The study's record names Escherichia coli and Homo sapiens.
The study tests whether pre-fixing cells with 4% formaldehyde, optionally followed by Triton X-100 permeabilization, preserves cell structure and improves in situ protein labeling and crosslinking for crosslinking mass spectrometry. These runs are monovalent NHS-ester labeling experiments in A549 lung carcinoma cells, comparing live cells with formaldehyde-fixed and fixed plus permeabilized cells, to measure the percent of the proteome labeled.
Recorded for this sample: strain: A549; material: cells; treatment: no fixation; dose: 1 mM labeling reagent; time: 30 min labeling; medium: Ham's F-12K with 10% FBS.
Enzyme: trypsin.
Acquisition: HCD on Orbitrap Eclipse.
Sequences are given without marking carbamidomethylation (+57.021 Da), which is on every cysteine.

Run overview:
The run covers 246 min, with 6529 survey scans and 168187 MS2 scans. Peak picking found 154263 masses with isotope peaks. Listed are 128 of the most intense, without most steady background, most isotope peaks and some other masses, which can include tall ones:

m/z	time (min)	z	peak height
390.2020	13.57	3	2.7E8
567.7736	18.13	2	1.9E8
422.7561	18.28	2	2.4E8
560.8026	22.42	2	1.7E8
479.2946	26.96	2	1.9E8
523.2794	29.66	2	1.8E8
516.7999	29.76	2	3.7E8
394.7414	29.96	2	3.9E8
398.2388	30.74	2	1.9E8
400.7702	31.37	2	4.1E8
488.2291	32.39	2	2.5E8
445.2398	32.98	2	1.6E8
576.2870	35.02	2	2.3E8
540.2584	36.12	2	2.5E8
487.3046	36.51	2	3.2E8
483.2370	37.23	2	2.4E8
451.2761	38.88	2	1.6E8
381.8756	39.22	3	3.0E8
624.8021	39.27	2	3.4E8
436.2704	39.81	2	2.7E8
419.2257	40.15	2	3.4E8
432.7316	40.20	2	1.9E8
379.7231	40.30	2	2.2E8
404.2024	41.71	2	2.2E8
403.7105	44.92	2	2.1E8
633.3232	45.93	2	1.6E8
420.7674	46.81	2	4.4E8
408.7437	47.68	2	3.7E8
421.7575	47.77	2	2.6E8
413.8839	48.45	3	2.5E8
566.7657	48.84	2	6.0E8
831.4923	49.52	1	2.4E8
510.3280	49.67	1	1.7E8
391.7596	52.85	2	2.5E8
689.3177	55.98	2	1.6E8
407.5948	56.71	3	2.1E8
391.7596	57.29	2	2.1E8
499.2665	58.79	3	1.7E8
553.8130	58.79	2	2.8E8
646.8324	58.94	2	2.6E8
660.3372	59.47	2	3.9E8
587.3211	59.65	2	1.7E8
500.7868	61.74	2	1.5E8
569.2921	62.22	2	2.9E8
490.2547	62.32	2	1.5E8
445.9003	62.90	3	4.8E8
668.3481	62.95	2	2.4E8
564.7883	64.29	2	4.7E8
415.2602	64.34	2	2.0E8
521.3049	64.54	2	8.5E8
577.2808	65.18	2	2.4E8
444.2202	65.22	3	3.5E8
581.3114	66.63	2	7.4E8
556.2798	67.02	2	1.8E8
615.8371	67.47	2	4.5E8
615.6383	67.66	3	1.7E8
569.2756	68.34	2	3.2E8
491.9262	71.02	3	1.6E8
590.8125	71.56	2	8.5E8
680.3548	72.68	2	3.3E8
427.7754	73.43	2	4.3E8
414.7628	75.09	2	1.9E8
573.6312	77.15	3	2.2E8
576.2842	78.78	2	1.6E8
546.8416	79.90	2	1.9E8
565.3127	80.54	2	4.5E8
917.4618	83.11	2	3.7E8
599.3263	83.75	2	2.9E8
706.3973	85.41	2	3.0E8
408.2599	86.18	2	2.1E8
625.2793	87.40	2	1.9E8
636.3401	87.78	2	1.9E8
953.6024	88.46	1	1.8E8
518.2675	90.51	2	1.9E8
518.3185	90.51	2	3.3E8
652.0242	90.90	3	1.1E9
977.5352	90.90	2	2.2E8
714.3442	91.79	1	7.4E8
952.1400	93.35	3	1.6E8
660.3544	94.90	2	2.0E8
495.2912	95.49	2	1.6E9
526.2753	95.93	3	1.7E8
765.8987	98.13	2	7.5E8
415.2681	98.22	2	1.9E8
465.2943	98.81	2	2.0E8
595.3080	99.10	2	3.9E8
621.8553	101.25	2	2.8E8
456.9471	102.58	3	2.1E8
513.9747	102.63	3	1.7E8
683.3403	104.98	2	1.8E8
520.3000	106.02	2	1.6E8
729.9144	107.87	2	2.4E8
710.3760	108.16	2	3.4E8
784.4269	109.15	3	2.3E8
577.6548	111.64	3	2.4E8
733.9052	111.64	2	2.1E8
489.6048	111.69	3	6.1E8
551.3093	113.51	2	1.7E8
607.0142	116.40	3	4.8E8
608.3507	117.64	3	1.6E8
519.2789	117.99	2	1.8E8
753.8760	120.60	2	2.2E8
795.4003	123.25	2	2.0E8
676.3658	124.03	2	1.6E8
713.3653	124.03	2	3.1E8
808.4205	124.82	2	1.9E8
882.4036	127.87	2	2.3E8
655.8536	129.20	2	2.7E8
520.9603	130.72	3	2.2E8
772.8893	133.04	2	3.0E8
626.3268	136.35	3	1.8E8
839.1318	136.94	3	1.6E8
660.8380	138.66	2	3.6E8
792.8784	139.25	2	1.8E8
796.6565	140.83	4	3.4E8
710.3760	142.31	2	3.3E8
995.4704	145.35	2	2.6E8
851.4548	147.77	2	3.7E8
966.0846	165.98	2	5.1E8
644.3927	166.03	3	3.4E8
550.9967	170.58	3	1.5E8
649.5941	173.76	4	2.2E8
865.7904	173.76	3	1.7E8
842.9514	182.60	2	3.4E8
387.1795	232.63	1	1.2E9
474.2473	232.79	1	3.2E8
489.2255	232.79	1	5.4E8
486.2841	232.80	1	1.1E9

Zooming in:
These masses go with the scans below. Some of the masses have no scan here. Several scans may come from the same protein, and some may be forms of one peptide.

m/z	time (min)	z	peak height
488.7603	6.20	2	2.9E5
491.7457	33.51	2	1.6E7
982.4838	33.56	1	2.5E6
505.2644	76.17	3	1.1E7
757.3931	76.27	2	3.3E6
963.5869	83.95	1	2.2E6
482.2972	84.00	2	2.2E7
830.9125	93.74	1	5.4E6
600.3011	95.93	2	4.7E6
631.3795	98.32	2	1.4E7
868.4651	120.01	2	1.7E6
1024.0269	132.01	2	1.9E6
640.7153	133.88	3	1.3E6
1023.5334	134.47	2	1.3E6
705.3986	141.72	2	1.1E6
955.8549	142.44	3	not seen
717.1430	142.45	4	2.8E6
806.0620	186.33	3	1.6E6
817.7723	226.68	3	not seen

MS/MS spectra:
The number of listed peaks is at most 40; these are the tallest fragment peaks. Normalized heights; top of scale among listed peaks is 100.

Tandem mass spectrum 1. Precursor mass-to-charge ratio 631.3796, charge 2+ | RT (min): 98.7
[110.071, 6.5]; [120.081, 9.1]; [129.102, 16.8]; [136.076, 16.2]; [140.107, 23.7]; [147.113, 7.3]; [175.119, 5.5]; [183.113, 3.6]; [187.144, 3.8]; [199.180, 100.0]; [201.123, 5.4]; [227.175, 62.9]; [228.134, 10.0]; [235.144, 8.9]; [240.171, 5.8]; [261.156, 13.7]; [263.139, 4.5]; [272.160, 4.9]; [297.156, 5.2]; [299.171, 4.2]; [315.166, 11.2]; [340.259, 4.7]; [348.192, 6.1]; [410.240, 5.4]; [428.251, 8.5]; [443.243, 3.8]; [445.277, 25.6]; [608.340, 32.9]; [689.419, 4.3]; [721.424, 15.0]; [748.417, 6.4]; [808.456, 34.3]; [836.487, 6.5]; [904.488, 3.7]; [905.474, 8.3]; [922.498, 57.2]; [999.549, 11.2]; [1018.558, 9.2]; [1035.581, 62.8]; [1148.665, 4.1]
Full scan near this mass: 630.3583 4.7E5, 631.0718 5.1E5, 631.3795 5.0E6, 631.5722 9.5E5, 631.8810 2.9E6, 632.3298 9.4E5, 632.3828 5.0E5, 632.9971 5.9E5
Possible peptides: {"LIINSLYK(prop)NK": "good"}
From: Endoplasmin (HSP90B1, P14625)
Ion assignments: y1-H2O (129.102); imm(Y) (136.076); y1 (147.113); int. SL-H2O (183.113); a2 (199.180); int. SL (201.123); b2 (227.175); int. IN (228.134); y2 (261.156); int. INS-H2O (297.156); int. K(prop)N (299.171); int. INS (315.166); b3 (340.259); int. YK(prop) (348.192); y3-NH3 (428.251); y3 (445.277); y4 (608.340); y5 (721.424); y6 (808.456); y7-H2O (904.488); y7-NH3 (905.474); y7 (922.498); y8-NH3 (1018.558); y8 (1035.581); y9 (1148.665)

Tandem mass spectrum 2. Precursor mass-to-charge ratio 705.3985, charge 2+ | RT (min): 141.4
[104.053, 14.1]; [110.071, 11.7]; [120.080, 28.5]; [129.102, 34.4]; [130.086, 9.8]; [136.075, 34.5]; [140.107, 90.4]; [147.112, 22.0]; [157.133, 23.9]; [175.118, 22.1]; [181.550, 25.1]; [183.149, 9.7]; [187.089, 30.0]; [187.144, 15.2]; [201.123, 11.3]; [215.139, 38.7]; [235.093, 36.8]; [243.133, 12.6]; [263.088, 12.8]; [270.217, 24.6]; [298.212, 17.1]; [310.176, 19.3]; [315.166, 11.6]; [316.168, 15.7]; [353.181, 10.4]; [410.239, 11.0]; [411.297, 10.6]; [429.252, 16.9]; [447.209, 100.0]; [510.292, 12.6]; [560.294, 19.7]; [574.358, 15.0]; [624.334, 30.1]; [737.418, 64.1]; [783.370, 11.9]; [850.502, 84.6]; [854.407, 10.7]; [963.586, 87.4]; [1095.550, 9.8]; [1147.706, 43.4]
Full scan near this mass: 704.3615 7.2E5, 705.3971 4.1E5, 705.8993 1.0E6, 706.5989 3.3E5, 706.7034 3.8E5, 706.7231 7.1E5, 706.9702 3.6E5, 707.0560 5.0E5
Possible peptides: {"MMK(prop)LIINSLYK": "good"}
From: Endoplasmin (HSP90B1, P14625)
Ion assignments: imm(M) (104.053); y1-H2O (129.102); y1-NH3 (130.086); imm(Y) (136.075); y1 (147.112); int. SL (201.123); a2 (235.093); b2 (263.088); int. K(prop)L-CO (270.217); int. K(prop)L (298.212); y2 (310.176); int. INS (315.166); int. MK(prop) (316.168); int. K(prop)LI (411.297); int. MK(prop)L (429.252); b3 (447.209); y4 (510.292); b4 (560.294); y9²⁺ (574.358); y5 (624.334); y6 (737.418); y7 (850.502); y8 (963.586); y9 (1147.706)

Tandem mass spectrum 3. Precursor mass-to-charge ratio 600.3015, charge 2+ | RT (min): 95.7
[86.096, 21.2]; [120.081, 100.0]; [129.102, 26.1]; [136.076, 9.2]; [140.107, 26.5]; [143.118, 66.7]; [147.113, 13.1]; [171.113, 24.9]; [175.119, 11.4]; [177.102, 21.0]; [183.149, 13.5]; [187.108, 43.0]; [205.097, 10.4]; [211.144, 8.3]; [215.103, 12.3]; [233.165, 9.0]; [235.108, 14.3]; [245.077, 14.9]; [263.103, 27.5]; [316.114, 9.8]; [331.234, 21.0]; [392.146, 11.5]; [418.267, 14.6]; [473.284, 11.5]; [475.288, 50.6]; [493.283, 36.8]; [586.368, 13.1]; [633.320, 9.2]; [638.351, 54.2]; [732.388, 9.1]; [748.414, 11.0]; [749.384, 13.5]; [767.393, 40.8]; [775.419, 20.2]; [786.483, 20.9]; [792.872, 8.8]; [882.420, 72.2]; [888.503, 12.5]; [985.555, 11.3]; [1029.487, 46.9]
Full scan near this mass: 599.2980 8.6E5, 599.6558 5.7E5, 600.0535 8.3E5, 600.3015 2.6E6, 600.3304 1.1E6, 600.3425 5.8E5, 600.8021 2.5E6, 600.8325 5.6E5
Possible peptides: {"GLFDEYGSK(prop)K": "good"}
From: Endoplasmin (HSP90B1, P14625) (or a close relative)
Ion assignments: imm(L/I) (86.096); imm(F) (120.081); y1-H2O (129.102); imm(Y) (136.076); a2 (143.118); y1 (147.113); b2 (171.113); int. FD-CO (235.108); int. DE (245.077); int. FD (263.103); y2 (331.234); int. FDE (392.146); y3 (418.267); y4 (475.288); y5 (638.351); y6-H2O (749.384); y6 (767.393); y7 (882.420); y8 (1029.487)

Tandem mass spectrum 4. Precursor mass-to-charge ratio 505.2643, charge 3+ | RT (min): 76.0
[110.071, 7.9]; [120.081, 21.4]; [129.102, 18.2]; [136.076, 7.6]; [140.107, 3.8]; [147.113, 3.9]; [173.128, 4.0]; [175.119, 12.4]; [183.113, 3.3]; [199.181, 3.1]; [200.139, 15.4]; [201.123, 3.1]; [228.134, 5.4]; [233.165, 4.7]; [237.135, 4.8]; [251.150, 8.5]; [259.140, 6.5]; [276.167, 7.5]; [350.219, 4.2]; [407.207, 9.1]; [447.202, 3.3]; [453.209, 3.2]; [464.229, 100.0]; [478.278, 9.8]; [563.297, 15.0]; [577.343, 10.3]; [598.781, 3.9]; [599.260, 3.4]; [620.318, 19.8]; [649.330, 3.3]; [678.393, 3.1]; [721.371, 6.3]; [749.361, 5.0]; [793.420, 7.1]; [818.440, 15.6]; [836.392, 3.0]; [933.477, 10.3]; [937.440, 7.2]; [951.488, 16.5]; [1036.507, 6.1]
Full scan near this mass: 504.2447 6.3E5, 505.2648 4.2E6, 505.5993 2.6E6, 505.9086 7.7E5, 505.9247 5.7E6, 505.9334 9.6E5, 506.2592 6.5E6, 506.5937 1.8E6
Possible peptides: {"NLLHVTDTGVGMTR": "firm"}
From: Endoplasmin (HSP90B1, P14625)
Ion assignments: imm(H) (110.071); int. VT-CO (173.128); y1 (175.119); int. VT-H2O (183.113); a2 (200.139); int. VT (201.123); b2 (228.134); int. HV (237.135); int. LH (251.150); y2-NH3 (259.140); y2 (276.167); int. LHV (350.219); y3 (407.207); y4-NH3 (447.202); int. HVTD (453.209); y4 (464.229); b4 (478.278); y5 (563.297); b5 (577.343); y6 (620.318); b6 (678.393); y7 (721.371); b7 (793.420); y8 (836.392); b9-H2O (933.477); y9 (937.440); b9 (951.488); y10 (1036.507)

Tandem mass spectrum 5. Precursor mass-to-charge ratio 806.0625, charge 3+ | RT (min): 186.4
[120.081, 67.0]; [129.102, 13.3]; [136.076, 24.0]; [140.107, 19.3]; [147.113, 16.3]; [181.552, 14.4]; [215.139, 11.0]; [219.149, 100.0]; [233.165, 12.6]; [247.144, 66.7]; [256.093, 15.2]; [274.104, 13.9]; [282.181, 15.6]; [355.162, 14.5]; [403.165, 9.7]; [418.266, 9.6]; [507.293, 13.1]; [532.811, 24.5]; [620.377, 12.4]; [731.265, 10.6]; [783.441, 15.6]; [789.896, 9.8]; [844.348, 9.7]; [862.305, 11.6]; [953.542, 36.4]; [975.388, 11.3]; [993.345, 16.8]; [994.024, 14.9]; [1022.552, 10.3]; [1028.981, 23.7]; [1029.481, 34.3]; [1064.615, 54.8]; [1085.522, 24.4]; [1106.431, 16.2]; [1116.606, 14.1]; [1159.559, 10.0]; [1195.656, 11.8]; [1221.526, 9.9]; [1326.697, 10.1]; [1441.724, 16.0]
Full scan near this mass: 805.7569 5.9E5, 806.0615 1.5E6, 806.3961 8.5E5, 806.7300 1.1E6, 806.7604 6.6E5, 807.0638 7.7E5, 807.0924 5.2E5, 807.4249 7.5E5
Possible peptides: {"VFITDDFHDMMPK(prop)YLNFVK": "good"}
From: Endoplasmin (HSP90B1, P14625)
Ion assignments: imm(F) (120.081); y1-H2O (129.102); imm(Y) (136.076); y1 (147.113); int. IT (215.139); a2 (219.149); b2 (247.144); int. PK(prop) (282.181); y4 (507.293); y8²⁺ (532.811); y5 (620.377); y6 (783.441); y12²⁺ (789.896); y16²⁺ (1028.981); y16²⁺ M+1 (1029.481); y8 (1064.615); y17²⁺ (1085.522); y9 (1195.656); b10 (1221.526); y10 (1326.697); y11 (1441.724)

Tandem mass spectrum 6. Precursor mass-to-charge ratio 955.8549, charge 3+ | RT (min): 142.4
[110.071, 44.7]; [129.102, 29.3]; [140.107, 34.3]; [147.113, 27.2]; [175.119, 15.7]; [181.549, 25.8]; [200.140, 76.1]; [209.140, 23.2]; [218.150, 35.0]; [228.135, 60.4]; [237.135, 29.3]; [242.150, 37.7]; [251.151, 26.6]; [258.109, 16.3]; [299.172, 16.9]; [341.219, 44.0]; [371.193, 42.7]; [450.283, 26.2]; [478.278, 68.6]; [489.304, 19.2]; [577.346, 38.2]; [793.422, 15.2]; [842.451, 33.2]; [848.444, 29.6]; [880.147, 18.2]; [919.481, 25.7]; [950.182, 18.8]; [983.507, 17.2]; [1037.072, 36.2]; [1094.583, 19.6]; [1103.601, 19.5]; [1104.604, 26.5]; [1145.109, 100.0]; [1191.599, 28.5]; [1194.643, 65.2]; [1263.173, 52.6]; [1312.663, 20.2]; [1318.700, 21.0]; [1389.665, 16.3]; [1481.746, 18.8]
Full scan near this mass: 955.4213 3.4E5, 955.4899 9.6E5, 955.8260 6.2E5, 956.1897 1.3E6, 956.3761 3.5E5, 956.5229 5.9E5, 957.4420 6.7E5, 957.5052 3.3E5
Possible peptides: not identified

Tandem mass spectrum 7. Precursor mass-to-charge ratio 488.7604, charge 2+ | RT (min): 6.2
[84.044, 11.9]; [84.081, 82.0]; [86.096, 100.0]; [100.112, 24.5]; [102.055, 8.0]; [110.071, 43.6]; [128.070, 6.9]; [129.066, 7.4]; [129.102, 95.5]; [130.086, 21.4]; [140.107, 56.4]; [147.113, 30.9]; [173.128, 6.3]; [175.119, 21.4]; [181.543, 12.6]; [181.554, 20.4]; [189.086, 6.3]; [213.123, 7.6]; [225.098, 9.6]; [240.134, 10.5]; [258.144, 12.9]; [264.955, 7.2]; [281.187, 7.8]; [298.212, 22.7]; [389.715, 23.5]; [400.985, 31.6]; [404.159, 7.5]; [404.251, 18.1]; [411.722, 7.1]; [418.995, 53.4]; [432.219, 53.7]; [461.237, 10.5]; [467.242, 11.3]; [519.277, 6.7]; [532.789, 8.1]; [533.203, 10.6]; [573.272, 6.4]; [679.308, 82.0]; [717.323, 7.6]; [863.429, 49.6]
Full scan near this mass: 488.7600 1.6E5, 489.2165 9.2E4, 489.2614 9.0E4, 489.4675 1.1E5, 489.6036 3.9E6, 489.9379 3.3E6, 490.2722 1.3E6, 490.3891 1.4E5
Possible peptides: {"IK(prop)CDKEK": "good"}
From: Endoplasmin (HSP90B1, P14625)
Ion assignments: imm(E-H2O) (84.044); imm(K-NH3) (84.081); imm(L/I) (86.096); imm(E) (102.055); y1-H2O (129.102); y1-NH3 (130.086); y1 (147.113); y2-H2O (258.144); b2-NH3 (281.187); b2 (298.212); int. CDK (404.159); y3 (404.251); y6²⁺ (432.219); y4 (519.277); int. CDKE (533.203); b4 (573.272); y5 (679.308); y6 (863.429)

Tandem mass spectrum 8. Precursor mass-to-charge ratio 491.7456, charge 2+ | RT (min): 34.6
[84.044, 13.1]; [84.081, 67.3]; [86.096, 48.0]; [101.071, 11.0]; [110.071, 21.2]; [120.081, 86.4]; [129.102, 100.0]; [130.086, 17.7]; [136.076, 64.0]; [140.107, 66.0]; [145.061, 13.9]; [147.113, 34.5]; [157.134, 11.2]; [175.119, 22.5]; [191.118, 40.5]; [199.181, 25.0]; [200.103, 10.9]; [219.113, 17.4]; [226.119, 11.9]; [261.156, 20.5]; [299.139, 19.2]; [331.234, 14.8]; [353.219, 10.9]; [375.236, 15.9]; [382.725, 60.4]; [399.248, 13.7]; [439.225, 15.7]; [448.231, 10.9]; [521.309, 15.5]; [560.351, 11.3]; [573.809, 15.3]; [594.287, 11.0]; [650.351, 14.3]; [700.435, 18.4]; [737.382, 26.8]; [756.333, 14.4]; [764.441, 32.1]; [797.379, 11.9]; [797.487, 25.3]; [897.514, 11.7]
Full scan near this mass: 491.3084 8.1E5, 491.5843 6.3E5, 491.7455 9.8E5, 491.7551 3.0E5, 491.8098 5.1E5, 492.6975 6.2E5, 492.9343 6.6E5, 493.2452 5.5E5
Possible peptides: {"SGTSEFLNK": "firm"}
From: Endoplasmin (HSP90B1, P14625)
Ion assignments: imm(E-H2O) (84.044); imm(K-NH3) (84.081); imm(L/I) (86.096); imm(F) (120.081); y1-H2O (129.102); y1-NH3 (130.086); b2 (145.061); y1 (147.113); y2 (261.156); y8-H2O²⁺ (439.225); y8²⁺ (448.231); y4 (521.309); y5 (650.351); y6 (737.382)

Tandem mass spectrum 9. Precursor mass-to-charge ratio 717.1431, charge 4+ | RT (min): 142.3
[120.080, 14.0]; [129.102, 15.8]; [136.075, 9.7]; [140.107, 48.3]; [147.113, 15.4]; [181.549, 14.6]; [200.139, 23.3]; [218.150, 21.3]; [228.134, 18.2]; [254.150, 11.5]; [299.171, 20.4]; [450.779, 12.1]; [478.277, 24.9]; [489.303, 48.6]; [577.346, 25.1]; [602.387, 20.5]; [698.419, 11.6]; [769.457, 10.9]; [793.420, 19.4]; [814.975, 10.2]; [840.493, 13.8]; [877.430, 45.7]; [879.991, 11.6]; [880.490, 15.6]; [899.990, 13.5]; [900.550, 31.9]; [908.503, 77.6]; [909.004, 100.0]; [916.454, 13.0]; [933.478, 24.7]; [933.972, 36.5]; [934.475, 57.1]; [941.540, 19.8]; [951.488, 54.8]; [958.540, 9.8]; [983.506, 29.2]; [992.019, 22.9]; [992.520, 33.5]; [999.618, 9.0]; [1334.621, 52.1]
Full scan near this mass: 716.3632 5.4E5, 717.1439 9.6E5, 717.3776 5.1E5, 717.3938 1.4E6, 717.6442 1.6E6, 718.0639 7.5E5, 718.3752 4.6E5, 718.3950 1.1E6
Against scan 4, this peptide measures about 1351.77 Da heavier. Recurring here: that scan's b2, b4, b5, b7 and b9.
Possible peptides: {"NLLHVTDTGVGMTREELVK(prop)NLGTIAK": "good"}
From: Endoplasmin (HSP90B1, P14625)
Ion assignments: y1-H2O (129.102); y1 (147.113); a2 (200.139); y2 (218.150); b2 (228.134); int. K(prop)N (299.171); y8²⁺ (450.779); b4 (478.277); y5 (489.303); b5 (577.346); y6 (602.387); y7-H2O (698.419); b7 (793.420); b16²⁺ (877.430); y15²⁺ (879.991); y15²⁺ M+1 (880.490); y16-NH3²⁺ (899.990); y8 (900.550); y16²⁺ (908.503); y16²⁺ M+1 (909.004); b9-H2O (933.478); b17²⁺ (933.972); b17²⁺ M+1 (934.475); b9 (951.488); b18²⁺ (983.506); y9 (999.618)

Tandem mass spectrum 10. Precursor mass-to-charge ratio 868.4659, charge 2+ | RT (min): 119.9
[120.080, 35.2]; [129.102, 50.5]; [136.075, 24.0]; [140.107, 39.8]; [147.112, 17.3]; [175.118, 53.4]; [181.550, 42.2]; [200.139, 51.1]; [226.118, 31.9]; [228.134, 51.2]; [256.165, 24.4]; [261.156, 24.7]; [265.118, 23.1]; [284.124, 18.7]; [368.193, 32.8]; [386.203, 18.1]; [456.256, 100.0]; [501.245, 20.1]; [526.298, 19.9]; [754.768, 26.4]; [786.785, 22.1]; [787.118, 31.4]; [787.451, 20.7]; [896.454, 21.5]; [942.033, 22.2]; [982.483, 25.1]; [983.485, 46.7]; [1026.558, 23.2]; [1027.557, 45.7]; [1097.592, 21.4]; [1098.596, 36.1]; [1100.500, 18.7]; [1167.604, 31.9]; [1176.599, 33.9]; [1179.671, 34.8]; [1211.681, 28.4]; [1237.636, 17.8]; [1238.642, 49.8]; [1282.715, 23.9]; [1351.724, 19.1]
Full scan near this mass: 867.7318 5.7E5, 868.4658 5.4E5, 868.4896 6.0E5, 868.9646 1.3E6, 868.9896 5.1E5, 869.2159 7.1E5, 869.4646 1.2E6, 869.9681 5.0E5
Possible peptides: {"NLGTIAK(prop)SGTSEFLNK": "speculative"}
From: Endoplasmin (HSP90B1, P14625), if the peptide is right
Ion assignments: imm(F) (120.080); y1-H2O (129.102); y1 (147.112); a2 (200.139); b2 (228.134); y2 (261.156); b4-H2O (368.193); b4 (386.203); y9 (982.483); y11 (1237.636)

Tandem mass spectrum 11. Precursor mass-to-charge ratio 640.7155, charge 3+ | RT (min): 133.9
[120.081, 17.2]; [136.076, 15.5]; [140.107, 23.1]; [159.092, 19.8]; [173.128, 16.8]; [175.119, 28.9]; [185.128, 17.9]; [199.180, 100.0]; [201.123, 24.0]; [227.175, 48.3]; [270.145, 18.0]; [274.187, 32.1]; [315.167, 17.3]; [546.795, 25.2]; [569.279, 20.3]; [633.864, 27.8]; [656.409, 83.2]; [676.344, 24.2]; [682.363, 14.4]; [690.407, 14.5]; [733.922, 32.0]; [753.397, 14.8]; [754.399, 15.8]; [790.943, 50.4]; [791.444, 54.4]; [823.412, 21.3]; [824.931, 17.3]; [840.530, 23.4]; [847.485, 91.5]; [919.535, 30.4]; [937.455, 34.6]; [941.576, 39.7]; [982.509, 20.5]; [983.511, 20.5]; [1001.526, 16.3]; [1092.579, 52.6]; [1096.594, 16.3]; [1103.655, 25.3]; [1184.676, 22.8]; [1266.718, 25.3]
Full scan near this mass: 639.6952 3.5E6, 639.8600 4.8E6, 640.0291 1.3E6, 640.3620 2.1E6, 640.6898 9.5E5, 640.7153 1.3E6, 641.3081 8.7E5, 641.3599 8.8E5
Relative to scan 1, the neutral mass is about 658.38 Da heavier. The peaks in common include that scan's b2. Moved by the same mass: scan 1's y2 to 919.535 (y7 here), y3 to 1103.655 (y8 here), y4 to 1266.718 (y9 here).
Possible peptides: {"LIINSLYK(prop)NKEIFLR": "good"}
From: Endoplasmin (HSP90B1, P14625)
Ion assignments: imm(F) (120.081); imm(Y) (136.076); int. SL-CO (173.128); y1 (175.119); a2 (199.180); int. SL (201.123); b2 (227.175); int. INS (315.167); y9²⁺ (633.864); y10²⁺ (690.407); y11²⁺ (733.922); y12²⁺ (790.943); y12²⁺ M+1 (791.444); y13²⁺ (847.485); y7 (919.535); y8 (1103.655); y9 (1266.718)

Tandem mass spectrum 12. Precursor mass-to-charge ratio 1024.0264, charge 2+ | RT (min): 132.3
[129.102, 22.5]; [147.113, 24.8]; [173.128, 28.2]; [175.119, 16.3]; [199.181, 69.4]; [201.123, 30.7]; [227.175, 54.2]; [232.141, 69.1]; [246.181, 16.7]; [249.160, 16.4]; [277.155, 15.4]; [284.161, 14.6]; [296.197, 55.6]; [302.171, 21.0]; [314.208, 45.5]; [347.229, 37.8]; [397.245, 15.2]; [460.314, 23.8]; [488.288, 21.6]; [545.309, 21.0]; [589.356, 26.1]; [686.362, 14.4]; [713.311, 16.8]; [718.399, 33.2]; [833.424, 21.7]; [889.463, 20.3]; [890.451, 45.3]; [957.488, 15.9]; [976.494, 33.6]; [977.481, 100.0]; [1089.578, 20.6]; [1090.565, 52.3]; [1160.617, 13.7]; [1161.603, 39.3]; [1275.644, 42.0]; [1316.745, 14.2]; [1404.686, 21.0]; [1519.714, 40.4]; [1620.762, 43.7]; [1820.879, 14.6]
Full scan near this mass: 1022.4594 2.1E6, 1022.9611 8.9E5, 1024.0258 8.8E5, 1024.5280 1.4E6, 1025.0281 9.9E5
Possible peptides: {"LISLTDENALSGN(deam)EELTVK": "firm"}
From: Endoplasmin (HSP90B1, P14625)
Ion assignments: y1-H2O (129.102); y1 (147.113); int. IS-CO (173.128); a2 (199.181); int. IS (201.123); b2 (227.175); y2 (246.181); int. SLT-H2O (284.161); b3-H2O (296.197); int. SLT (302.171); b3 (314.208); y3 (347.229); y4 (460.314); y5 (589.356); y6 (718.399); y7 (833.424); y8 (890.451); b9 (957.488); y9 (977.481); y10 (1090.565); y11 (1161.603); y12 (1275.644); y13 (1404.686); y14 (1519.714); y15 (1620.762); y17 (1820.879)

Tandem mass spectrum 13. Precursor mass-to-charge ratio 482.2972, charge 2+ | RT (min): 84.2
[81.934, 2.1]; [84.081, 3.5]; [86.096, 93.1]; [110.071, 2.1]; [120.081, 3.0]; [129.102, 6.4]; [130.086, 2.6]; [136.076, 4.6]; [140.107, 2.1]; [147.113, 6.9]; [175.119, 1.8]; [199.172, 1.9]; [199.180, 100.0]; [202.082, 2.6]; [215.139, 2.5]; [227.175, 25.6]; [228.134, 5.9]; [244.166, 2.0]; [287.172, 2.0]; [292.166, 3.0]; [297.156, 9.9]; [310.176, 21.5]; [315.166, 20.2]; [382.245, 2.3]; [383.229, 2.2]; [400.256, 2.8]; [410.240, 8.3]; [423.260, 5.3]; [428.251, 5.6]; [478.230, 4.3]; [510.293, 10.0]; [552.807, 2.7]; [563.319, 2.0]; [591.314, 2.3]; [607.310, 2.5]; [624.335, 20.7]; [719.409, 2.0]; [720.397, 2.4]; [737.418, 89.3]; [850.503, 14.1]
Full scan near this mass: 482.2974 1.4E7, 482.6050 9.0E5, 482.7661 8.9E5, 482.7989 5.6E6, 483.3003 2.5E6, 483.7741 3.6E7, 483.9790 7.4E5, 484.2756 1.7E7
Against scan 1, the neutral mass is about 298.16 Da lighter. Shared peaks include scan 1's b2 and y1. Moved by the same mass: that scan's y4 to 310.176 (y2 here), y5 to 423.260 (y3 here), y6 to 510.293 (y4 here), y7 to 624.335 (y5 here), y8 to 737.418 (y6 here).
Possible peptides: {"LIINSLYK": "firm"}
From: Endoplasmin (HSP90B1, P14625)
Ion assignments: imm(K-NH3) (84.081); imm(L/I) (86.096); y1-H2O (129.102); y1-NH3 (130.086); imm(Y) (136.076); y1 (147.113); a2 (199.180); int. NS (202.082); b2 (227.175); int. IN (228.134); y2-H2O (292.166); int. INS-H2O (297.156); y2 (310.176); int. INS (315.166); y3 (423.260); int. IINS (428.251); int. NSLY (478.230); y4 (510.293); y5-NH3 (607.310); y5 (624.335); y6-H2O (719.409); y6-NH3 (720.397); y6 (737.418); y7 (850.503)

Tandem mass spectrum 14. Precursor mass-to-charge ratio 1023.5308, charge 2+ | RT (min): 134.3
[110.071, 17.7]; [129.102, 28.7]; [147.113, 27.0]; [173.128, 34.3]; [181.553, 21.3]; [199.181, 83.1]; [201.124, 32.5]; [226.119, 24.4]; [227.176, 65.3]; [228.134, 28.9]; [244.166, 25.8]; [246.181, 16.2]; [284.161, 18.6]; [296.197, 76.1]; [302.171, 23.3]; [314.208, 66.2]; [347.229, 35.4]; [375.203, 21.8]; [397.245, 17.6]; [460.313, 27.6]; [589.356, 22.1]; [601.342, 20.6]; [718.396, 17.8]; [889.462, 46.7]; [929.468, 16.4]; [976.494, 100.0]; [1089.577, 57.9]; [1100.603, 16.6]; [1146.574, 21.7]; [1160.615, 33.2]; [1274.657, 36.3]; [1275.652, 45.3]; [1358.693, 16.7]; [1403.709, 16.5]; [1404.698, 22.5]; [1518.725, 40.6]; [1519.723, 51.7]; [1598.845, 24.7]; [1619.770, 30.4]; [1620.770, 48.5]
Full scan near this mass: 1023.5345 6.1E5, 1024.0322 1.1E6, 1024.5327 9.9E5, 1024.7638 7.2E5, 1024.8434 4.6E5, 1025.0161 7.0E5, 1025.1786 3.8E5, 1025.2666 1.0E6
Against scan 12, the neutral mass is about 0.99 Da lighter. The peaks in common include that scan's b2, b3, y1, y2, y3, y4, y5 and y6. Shifted by that mass: scan 12's y8 to 889.462, y9 to 976.494, y10 to 1089.577, y11 to 1160.615, y12 to 1274.657.
Possible peptides: {"LISLTDENALSGNEELTVK": "firm"}
From: Endoplasmin (HSP90B1, P14625)
Ion assignments: y1-H2O (129.102); y1 (147.113); int. IS-CO (173.128); a2 (199.181); int. IS (201.124); b2 (227.176); y2 (246.181); int. SLT-H2O (284.161); b3-H2O (296.197); int. SLT (302.171); b3 (314.208); y3 (347.229); y4 (460.313); y5 (589.356); y6 (718.396); y8 (889.462); y9 (976.494); y10 (1089.577); y11 (1160.615); y12 (1274.657); y12 M+1 (1275.652); y13 (1403.709); y14 (1518.725); y14 M+1 (1519.723); y15 (1619.770); y15 M+1 (1620.770)

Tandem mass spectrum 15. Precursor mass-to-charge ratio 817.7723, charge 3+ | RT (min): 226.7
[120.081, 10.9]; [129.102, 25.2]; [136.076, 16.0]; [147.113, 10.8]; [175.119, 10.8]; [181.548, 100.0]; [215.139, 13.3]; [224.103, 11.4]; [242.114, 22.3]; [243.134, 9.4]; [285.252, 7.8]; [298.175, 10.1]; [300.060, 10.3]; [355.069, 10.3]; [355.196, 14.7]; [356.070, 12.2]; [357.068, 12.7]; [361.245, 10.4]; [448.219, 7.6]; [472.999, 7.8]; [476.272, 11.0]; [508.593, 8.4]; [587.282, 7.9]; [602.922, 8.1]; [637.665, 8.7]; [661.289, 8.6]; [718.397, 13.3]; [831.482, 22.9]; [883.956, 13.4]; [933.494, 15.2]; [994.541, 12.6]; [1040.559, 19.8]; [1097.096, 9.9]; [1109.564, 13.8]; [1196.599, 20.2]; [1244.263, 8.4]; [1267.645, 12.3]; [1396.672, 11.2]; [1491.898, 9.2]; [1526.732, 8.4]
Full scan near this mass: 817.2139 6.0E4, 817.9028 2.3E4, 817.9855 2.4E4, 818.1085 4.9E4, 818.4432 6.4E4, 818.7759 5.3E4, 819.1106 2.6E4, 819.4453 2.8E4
Possible peptides: {"TTITLVLK(prop)EEASDYLELDTIK": "good"}
From: Endoplasmin (HSP90B1, P14625)
Ion assignments: y1-H2O (129.102); imm(Y) (136.076); y1 (147.113); b3-H2O (298.175); y3 (361.245); y4 (476.272); y6 (718.397); y7 (831.482); y8 (994.541); y9 (1109.564); y10 (1196.599); y11 (1267.645); y12 (1396.672)

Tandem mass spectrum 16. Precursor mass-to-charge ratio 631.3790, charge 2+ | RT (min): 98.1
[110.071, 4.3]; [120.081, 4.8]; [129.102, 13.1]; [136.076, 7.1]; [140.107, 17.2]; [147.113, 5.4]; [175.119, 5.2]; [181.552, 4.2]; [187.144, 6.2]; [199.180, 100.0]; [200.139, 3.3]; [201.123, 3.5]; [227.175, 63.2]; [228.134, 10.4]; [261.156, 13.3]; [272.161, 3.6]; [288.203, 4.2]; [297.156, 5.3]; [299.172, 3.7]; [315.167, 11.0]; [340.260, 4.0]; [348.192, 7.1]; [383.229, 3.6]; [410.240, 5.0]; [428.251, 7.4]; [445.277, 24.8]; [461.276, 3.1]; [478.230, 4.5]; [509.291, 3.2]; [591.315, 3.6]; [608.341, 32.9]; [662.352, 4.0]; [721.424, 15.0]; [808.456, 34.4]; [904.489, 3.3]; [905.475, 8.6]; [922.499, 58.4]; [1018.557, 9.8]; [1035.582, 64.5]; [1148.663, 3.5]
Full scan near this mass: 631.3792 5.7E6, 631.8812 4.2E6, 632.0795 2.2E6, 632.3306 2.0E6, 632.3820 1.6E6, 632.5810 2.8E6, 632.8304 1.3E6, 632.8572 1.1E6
Same precursor as scan 1. Recurring here: that scan's y2, y3, y4, y5, y6, y7, y8 and y9.
Possible peptides: {"LIINSLYK(prop)NK": "good"}
From: Endoplasmin (HSP90B1, P14625)
Ion assignments: y1-H2O (129.102); imm(Y) (136.076); y1 (147.113); a2 (199.180); int. IN-CO (200.139); int. SL (201.123); b2 (227.175); int. IN (228.134); y2 (261.156); int. INS-H2O (297.156); int. K(prop)N (299.172); int. INS (315.167); b3 (340.260); int. YK(prop) (348.192); y3-NH3 (428.251); y3 (445.277); int. LYK(prop) (461.276); int. NSLY (478.230); y8-H2O²⁺ (509.291); y4-NH3 (591.315); y4 (608.341); y5 (721.424); y6 (808.456); y7-H2O (904.489); y7-NH3 (905.475); y7 (922.499); y8-NH3 (1018.557); y8 (1035.582); y9 (1148.663)

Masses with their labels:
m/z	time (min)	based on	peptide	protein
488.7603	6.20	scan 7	IK(prop)CDKEK	HSP90B1
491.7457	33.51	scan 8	SGTSEFLNK	HSP90B1
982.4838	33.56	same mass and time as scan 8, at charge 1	SGTSEFLNK	HSP90B1
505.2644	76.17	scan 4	NLLHVTDTGVGMTR	HSP90B1
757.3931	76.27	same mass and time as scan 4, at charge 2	NLLHVTDTGVGMTR	HSP90B1
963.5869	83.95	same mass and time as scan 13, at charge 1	LIINSLYK	HSP90B1
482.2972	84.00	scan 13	LIINSLYK	HSP90B1
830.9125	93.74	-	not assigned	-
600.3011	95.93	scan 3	GLFDEYGSK(prop)K	HSP90B1 (or a close relative)
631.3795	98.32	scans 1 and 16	LIINSLYK(prop)NK	HSP90B1
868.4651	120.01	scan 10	NLGTIAK(prop)SGTSEFLNK (only a guess)	HSP90B1, if the peptide is right
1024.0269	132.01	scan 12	LISLTDENALSGN(deam)EELTVK	HSP90B1
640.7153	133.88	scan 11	LIINSLYK(prop)NKEIFLR	HSP90B1
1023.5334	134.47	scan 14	LISLTDENALSGNEELTVK	HSP90B1
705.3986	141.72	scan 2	MMK(prop)LIINSLYK	HSP90B1
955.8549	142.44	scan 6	not assigned	-
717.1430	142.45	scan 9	NLLHVTDTGVGMTREELVK(prop)NLGTIAK	HSP90B1
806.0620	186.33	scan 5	VFITDDFHDMMPK(prop)YLNFVK	HSP90B1
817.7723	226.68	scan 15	TTITLVLK(prop)EEASDYLELDTIK	HSP90B1

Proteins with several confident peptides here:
- Scans 1, 2, 3, 4, 5, 7, 8, 9, 11, 12, 13, 14, 15 and 16: 12 peptides of Endoplasmin (HSP90B1, P14625). These scans cover residues 85-102, 117-177, 245-265, 396-405 and 416-434 of its 803 residues. 1 of the peptides could also come from a close relative. Scan 10 may belong here too.